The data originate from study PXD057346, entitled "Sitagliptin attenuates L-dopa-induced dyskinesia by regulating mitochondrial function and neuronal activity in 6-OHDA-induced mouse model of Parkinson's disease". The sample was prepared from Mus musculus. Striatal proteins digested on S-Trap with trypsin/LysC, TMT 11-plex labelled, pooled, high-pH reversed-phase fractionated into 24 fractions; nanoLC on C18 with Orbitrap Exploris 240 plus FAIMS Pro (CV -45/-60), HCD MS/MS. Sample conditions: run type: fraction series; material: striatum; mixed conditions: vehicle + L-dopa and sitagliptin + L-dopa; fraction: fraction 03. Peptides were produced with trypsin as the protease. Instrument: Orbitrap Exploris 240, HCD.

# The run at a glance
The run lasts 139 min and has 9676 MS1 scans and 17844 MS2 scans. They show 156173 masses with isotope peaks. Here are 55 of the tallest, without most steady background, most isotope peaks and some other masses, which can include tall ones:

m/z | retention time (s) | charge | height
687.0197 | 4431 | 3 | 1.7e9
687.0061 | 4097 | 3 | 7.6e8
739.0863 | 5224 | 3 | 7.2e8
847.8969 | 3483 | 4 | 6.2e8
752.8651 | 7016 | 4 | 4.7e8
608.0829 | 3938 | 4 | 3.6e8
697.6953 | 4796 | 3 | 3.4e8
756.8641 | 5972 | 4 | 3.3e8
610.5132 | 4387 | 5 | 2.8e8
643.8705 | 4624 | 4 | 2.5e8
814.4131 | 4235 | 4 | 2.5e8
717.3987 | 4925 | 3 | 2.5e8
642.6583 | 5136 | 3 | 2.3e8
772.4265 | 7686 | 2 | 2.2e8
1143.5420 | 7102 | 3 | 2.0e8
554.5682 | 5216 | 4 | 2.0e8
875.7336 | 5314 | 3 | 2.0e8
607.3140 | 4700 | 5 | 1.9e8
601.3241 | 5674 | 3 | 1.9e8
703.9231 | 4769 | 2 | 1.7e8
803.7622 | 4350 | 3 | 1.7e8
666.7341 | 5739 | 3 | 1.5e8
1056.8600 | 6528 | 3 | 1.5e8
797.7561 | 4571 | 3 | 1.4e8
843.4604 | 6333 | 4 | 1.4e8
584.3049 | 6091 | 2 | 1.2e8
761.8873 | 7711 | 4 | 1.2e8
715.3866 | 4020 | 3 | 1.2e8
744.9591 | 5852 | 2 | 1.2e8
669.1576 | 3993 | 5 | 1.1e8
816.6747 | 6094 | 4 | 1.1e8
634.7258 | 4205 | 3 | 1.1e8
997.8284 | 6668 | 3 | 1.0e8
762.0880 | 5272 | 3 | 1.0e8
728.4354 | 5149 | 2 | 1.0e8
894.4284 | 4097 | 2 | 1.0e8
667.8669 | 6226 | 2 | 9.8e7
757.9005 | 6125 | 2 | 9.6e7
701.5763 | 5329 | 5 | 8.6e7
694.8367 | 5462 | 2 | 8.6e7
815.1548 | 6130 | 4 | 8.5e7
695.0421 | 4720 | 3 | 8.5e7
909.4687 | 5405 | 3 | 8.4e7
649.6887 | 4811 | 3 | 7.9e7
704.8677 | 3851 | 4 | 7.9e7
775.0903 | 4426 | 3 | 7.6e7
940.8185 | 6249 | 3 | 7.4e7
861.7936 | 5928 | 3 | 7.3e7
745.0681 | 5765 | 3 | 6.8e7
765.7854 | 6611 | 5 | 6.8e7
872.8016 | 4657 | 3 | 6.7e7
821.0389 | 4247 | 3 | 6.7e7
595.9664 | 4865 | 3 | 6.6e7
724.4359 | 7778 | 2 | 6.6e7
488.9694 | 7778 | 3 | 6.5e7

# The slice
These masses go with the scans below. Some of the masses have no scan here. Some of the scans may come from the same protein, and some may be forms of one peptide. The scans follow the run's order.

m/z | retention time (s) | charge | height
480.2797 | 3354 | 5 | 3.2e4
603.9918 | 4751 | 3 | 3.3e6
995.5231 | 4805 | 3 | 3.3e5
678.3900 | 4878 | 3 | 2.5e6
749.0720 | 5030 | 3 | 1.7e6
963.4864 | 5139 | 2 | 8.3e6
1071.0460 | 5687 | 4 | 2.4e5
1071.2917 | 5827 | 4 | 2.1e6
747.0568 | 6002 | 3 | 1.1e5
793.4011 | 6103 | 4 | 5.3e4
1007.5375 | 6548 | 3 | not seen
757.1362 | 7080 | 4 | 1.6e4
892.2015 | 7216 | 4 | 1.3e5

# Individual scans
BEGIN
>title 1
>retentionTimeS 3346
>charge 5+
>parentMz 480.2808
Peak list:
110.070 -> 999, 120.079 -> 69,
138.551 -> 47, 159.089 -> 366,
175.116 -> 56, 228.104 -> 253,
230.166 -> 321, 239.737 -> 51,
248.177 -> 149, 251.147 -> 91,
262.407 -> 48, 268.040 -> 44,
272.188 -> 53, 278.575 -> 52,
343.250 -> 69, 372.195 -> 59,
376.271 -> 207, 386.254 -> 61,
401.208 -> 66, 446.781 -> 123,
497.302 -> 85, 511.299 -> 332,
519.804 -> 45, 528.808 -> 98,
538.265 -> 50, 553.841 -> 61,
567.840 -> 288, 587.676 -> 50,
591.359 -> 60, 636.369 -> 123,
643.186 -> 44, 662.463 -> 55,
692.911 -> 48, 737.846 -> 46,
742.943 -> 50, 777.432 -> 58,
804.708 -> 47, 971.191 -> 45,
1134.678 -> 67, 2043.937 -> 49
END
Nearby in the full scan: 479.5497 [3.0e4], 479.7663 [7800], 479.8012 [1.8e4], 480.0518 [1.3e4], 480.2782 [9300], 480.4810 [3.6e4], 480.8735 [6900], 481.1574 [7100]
Rank 1: (+229.16)-K(+229.16)YAAELHLVHWNTK(+229.16)
P(correct): 99%
What each peak is: 110.070 [Imm-H], 159.089 [Imm-W], 511.299 [b5^2], 230.166 [whole tag], 567.840 [b6^2], 376.271 [y1], 446.781 [b4^2], 636.369 [b7^2], 251.147 [int. LH], 1134.678 [b6], 591.359 [y3], 777.432 [y4], 692.911 [b8^2]

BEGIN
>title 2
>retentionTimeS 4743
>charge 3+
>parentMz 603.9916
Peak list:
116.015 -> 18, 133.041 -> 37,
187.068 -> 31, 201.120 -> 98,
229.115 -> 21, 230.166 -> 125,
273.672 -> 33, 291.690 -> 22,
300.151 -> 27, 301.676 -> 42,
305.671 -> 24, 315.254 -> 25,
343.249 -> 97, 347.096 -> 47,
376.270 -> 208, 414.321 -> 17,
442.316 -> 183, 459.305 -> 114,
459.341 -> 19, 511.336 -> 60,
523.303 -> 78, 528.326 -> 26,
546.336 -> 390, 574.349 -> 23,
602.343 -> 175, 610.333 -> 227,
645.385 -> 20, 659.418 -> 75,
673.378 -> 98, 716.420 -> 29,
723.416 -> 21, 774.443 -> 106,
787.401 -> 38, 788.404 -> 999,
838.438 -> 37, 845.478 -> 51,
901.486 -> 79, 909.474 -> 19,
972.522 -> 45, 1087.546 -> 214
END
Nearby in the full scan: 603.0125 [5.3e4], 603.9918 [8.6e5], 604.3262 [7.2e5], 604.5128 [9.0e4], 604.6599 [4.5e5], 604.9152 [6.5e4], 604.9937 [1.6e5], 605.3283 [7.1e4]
Rank 1: (+229.16)-LVC(+57.02)ADIADISM(+15.99)K(+229.16)
P(correct): 99%
What each peak is: 788.404 [b5], 546.336 [y3-CH4SO], 610.333 [y3], 1087.546 [b8], 376.270 [y1], 442.316 [b2], 602.343 [b3], 230.166 [whole tag], 459.305 [y2-CH4SO], 774.443 [y5-CH4SO], 673.378 [b4], 201.120 [int. IS], 343.249 [b1], 901.486 [b6], 523.303 [y2], 659.418 [y4-CH4SO], 845.478 [y6-CH4SO], 347.096 [int. C(+57.02)AD], 972.522 [b7], 133.041 [Imm-C(cam)], 838.438 [y5], 273.672 [y3-CH4SO^2], 187.068 [int. AD], 300.151 [int. ADI], 315.254 [a1], 305.671 [y3^2], 574.349 [a3], 723.416 [y4], 229.115 [int. DI], 645.385 [a4], 909.474 [y6], 414.321 [a2]

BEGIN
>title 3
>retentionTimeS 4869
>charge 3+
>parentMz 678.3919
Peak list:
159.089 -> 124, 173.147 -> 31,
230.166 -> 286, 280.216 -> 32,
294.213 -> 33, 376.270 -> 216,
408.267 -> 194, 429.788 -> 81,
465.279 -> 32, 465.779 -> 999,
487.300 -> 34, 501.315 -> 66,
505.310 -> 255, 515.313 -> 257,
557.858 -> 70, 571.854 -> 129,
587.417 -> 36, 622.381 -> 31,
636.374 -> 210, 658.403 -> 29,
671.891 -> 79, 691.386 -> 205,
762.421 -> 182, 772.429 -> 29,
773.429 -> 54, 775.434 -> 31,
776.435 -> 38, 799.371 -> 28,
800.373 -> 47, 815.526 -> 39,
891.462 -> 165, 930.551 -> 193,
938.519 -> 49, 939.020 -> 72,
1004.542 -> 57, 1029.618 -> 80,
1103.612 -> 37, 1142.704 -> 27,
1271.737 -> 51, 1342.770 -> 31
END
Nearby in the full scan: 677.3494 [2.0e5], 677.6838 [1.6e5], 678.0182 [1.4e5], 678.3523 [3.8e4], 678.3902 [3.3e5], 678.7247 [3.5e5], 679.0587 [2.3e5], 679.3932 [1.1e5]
Rank 1: (+229.16)-K(+229.16)LDDVIEAWEK(+229.16)
P(correct): 99%
What each peak is: 465.779 [b4^2], 230.166 [whole tag], 515.313 [b5^2], 505.310 [y2], 376.270 [y1], 636.374 [b7^2], 691.386 [y3], 408.267 [b3^2], 930.551 [b4], 762.421 [y4], 891.462 [y5], 571.854 [b6^2], 159.089 [Imm-W], 1029.618 [b5], 671.891 [b8^2], 1004.542 [y6], 1271.737 [b7], 815.526 [b3], 1103.612 [y7], 587.417 [b1], 487.300 [y2-H2O], 294.213 [b1^2], 1342.770 [b8], 1142.704 [b6]

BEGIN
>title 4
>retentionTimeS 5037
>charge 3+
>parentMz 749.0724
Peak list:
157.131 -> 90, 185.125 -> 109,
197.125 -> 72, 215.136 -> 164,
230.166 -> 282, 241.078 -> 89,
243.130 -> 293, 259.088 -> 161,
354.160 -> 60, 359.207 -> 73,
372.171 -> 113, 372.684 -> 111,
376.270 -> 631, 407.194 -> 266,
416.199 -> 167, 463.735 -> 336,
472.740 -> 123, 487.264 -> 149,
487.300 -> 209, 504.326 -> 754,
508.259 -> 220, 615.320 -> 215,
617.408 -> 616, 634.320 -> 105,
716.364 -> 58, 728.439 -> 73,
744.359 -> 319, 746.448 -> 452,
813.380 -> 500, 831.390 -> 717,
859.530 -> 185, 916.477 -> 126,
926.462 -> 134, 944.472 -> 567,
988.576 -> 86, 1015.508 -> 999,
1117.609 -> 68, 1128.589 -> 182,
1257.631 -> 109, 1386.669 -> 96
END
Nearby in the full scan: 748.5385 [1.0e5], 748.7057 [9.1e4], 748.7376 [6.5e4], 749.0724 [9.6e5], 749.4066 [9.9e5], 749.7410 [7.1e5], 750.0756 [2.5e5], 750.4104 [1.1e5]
Rank 1: (+229.16)-EQQESLALEELELQK(+229.16)
P(correct): 99%
What each peak is: 1015.508 [b7], 504.326 [y2], 831.390 [b5], 376.270 [y1], 617.408 [y3], 944.472 [b6], 813.380 [b5-H2O], 746.448 [y4], 744.359 [b4], 243.130 [int. LE], 230.166 [whole tag], 615.320 [b3], 487.300 [y2-NH3], 859.530 [y5], 1128.589 [b8], 215.136 [int. LE-CO], 259.088 [int. EE], 487.264 [b2], 926.462 [b6-H2O], 916.477 [a6], 372.171 [int. LEE], 185.125 [int. LA], 1257.631 [b9], 1386.669 [b10], 157.131 [int. LA-CO], 241.078 [int. EE-H2O], 988.576 [y6], 728.439 [y4-H2O], 359.207 [b1], 1117.609 [y7], 354.160 [int. LEE-H2O], 716.364 [a4]

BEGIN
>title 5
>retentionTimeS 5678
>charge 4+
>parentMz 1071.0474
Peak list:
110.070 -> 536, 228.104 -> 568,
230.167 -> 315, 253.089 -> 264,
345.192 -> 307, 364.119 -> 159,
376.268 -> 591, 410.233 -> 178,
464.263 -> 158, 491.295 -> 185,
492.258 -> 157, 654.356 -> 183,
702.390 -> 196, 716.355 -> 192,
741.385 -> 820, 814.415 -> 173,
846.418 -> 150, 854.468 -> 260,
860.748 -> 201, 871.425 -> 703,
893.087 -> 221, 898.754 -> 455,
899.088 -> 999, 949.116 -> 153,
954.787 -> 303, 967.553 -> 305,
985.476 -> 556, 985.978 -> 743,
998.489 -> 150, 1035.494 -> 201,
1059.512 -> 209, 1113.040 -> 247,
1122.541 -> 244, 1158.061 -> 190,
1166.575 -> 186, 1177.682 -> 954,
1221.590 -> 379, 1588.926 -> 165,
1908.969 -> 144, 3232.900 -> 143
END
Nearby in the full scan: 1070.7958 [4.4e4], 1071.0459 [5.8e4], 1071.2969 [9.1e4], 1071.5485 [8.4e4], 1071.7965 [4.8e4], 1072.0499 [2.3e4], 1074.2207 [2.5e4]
Rank 1: (+229.16)-DFPIANGDRQSPVDIDTATAQHDPALQPLLISYDK(+229.16) selected as M+1
P(correct): 85%
What each peak is: 899.088 [b23^3 isotope], 1177.682 [y8], 741.385 [y4], 985.978 [b16^2 isotope], 871.425 [b14^2], 376.268 [y1], 985.476 [b16^2], 110.070 [Imm-H], 898.754 [b23^3], 1221.590 [b21^2], 230.167 [whole tag], 345.192 [b1], 967.553 [y6], 954.787 [b25^3], 253.089 [int. HD], 854.468 [y5], 1113.040 [b19-H2O^2], 1059.512 [b8], 702.390 [b4], 491.295 [y2], 654.356 [y3], 410.233 [int. PALQ], 464.263 [a2], 492.258 [b2]

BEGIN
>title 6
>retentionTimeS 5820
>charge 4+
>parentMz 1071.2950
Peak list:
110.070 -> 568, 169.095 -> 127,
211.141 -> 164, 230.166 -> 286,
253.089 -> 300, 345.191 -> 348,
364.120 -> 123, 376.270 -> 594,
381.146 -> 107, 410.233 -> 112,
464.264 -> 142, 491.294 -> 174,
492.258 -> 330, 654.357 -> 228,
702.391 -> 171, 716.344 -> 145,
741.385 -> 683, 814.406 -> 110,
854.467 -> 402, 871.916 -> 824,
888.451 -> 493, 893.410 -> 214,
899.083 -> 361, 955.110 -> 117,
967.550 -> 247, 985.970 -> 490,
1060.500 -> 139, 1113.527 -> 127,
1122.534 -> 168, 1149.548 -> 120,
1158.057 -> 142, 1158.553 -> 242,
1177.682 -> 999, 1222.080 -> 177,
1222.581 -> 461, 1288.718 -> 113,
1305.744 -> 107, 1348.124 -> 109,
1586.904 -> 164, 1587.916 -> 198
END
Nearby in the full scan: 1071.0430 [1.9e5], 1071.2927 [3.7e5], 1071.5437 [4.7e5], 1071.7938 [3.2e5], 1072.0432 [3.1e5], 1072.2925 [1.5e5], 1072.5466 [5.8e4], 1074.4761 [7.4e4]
Rank 1: (+229.16)-DFPIAN(+0.98)GDRQSPVDIDTATAQHDPALQPLLISYDK(+229.16) selected as M+1
P(correct): 90%
What each peak is: 1177.682 [y8], 871.916 [b14^2], 741.385 [y4], 376.270 [y1], 110.070 [Imm-H], 888.451 [b6], 985.970 [b16^2], 1222.581 [b21^2 isotope], 854.467 [y5], 899.083 [b23^3], 345.191 [b1], 492.258 [b2], 253.089 [int. HD], 230.166 [whole tag], 967.550 [y6], 1158.553 [b20^2 isotope], 654.357 [y3], 1587.916 [y12 isotope], 1222.080 [b21^2], 491.294 [y2], 702.391 [b4], 1122.534 [b19^2], 1586.904 [y12], 211.141 [int. PI], 716.344 [b11^2], 1158.057 [b20^2], 464.264 [a2], 1060.500 [b8], 169.095 [int. PA], 1113.527 [b19-H2O^2], 1149.548 [b20-NH3^2], 955.110 [b25^3], 1288.718 [y9-NH3], 410.233 [int. PALQ], 814.406 [b13^2], 1348.124 [b23^2], 1305.744 [y9], 381.146 [int. QHD]

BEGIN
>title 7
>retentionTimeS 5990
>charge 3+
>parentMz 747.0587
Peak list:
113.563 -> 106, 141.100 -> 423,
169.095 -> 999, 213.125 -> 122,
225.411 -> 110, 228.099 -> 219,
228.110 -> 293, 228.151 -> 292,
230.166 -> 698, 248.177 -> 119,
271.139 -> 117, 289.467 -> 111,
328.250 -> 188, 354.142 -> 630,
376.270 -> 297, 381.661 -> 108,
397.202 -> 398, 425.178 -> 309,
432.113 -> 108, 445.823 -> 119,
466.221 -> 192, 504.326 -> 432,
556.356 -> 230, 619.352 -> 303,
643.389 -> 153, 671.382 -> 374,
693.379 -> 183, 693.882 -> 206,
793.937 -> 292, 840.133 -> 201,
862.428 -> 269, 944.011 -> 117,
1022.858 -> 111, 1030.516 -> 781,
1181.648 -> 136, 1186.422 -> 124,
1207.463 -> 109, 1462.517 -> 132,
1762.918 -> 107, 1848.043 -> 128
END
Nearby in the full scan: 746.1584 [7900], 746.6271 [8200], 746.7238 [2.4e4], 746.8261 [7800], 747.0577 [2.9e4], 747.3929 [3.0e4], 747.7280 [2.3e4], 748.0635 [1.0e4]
Rank 1: unknown

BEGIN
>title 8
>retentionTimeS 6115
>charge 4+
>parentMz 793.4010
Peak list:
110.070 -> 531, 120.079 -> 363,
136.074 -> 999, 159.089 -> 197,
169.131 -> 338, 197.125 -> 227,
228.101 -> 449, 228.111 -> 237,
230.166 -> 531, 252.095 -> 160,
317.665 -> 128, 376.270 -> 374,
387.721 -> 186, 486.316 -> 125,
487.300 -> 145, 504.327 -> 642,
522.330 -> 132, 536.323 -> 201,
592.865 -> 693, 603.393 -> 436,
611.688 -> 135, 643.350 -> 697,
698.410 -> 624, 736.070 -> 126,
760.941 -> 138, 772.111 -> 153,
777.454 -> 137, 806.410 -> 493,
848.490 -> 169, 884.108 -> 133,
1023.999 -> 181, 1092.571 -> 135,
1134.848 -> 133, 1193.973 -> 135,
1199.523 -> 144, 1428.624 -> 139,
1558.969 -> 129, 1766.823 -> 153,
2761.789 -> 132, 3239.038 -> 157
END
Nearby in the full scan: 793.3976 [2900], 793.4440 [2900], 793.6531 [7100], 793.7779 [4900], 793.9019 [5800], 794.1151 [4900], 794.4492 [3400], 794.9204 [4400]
Rank 1: (+229.16)-GIENYYDDLDFK(+229.16)NIM(+15.99)DFVQK(+229.16)
P(correct): 90%
What each peak is: 136.074 [Imm-Y], 643.350 [b4], 504.327 [y2], 230.166 [whole tag], 806.410 [b5], 603.393 [y3], 376.270 [y1], 120.079 [Imm-F], 487.300 [y2-NH3], 1199.523 [b8], 486.316 [y2-H2O]

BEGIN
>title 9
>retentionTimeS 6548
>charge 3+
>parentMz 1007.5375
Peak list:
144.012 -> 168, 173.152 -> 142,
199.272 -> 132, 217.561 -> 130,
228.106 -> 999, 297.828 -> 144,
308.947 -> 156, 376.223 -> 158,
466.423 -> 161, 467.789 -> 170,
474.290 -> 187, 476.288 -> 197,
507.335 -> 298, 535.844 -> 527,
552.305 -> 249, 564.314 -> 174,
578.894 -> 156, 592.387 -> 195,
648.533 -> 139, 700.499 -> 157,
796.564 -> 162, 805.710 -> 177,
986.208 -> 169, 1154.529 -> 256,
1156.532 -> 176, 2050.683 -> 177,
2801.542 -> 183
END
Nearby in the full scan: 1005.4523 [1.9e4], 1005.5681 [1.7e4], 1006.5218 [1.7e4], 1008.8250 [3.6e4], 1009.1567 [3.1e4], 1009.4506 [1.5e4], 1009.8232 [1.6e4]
Rank 1: (+229.16)-LK(+229.16)AELGIPLEEVDLNEMDYLTR selected as M+1
P(correct): 90%
What each peak is: 535.844 [b6^2], 507.335 [b5^2], 1154.529 [y9], 552.305 [y4], 592.387 [b7^2], 700.499 [b2]

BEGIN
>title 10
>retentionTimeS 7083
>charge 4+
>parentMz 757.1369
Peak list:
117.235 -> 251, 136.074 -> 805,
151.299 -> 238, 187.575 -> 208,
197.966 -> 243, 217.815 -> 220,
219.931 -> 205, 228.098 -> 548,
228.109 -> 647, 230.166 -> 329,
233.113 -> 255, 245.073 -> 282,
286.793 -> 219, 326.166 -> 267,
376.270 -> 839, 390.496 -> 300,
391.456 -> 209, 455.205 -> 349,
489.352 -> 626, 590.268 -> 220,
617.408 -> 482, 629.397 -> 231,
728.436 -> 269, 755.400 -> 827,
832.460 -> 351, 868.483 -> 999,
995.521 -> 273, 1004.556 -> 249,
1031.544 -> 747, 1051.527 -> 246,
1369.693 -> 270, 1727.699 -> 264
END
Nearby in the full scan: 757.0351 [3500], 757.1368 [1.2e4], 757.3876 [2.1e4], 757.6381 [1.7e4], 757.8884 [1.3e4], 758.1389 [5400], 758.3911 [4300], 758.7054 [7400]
Rank 1: unknown

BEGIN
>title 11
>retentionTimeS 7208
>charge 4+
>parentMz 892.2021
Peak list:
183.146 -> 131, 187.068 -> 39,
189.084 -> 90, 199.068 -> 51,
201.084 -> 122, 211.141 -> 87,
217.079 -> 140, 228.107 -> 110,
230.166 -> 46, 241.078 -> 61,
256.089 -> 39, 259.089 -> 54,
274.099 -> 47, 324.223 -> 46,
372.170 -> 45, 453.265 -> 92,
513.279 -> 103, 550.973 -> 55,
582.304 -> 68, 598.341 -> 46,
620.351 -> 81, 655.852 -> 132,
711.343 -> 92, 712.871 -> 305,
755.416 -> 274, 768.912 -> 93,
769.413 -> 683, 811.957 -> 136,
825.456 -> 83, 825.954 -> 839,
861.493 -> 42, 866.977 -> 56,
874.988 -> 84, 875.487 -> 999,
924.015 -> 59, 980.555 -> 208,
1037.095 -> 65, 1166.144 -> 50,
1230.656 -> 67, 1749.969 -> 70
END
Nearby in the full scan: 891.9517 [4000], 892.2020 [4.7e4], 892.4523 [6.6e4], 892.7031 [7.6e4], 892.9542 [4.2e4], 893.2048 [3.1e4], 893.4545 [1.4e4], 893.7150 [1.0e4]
Rank 1: (+229.16)-YNLMSK(+229.16)DNLIVPILEEEVQNSVSGESEA
P(correct): 90%
What each peak is: 875.487 [b11^2], 825.954 [b10^2], 769.413 [b9^2], 712.871 [b8^2], 980.555 [b13^2], 217.079 [int. ES], 655.852 [b7^2], 183.146 [int. PI-CO], 201.084 [y2-H2O], 453.265 [int. PILE], 711.343 [int. PILEEE], 189.084 [int. ES-CO], 211.141 [int. PI], 620.351 [b3], 1749.969 [b11], 582.304 [int. PILEE], 1230.656 [b17^2], 1037.095 [b14^2], 241.078 [int. EE-H2O], 924.015 [b12^2], 866.977 [b11-NH3^2], 259.089 [int. EE], 199.068 [int. ES-H2O], 1166.144 [b16^2], 274.099 [int. SGE], 324.223 [int. PIL], 598.341 [b6^2], 230.166 [whole tag], 372.170 [int. LEE], 187.068 [int. GE], 256.089 [int. SGE-H2O]

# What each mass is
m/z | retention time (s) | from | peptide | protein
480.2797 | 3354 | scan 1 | (+229.16)-K(+229.16)YAAELHLVHWNTK(+229.16) | Ca2
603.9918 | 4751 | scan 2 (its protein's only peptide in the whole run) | (+229.16)-LVC(+57.02)ADIADISM(+15.99)K(+229.16) | Rnmt (rests on one peptide)
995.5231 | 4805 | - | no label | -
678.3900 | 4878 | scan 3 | (+229.16)-K(+229.16)LDDVIEAWEK(+229.16) | Golga4
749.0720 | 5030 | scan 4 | (+229.16)-EQQESLALEELELQK(+229.16) | Golga4
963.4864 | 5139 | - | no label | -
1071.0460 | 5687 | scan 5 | (+229.16)-DFPIANGDRQSPVDIDTATAQHDPALQPLLISYDK(+229.16) selected as M+1 | Ca2
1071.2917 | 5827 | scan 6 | (+229.16)-DFPIAN(+0.98)GDRQSPVDIDTATAQHDPALQPLLISYDK(+229.16) selected as M+1 | Ca2
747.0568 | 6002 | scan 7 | no label | -
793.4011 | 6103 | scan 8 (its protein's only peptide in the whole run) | (+229.16)-GIENYYDDLDFK(+229.16)NIM(+15.99)DFVQK(+229.16) | Tspan15 (rests on one peptide)
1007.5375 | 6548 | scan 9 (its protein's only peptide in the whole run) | (+229.16)-LK(+229.16)AELGIPLEEVDLNEMDYLTR selected as M+1 | Idi1 (rests on one peptide)
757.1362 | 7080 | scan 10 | no label | -
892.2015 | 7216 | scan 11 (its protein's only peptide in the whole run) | (+229.16)-YNLMSK(+229.16)DNLIVPILEEEVQNSVSGESEA | Mob4 (rests on one peptide)

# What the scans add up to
- Scans 1, 5 and 6: 2 peptides of Carbonic anhydrase 2 (Ca2, P00920). These scans cover residues 19-53 and 113-126 of its 260 residues.
- Scans 3 and 4: 2 peptides of Golgin subfamily A member 4 (Golga4, Q91VW5). These scans cover residues 550-564 and 1054-1064 of its 2238 residues.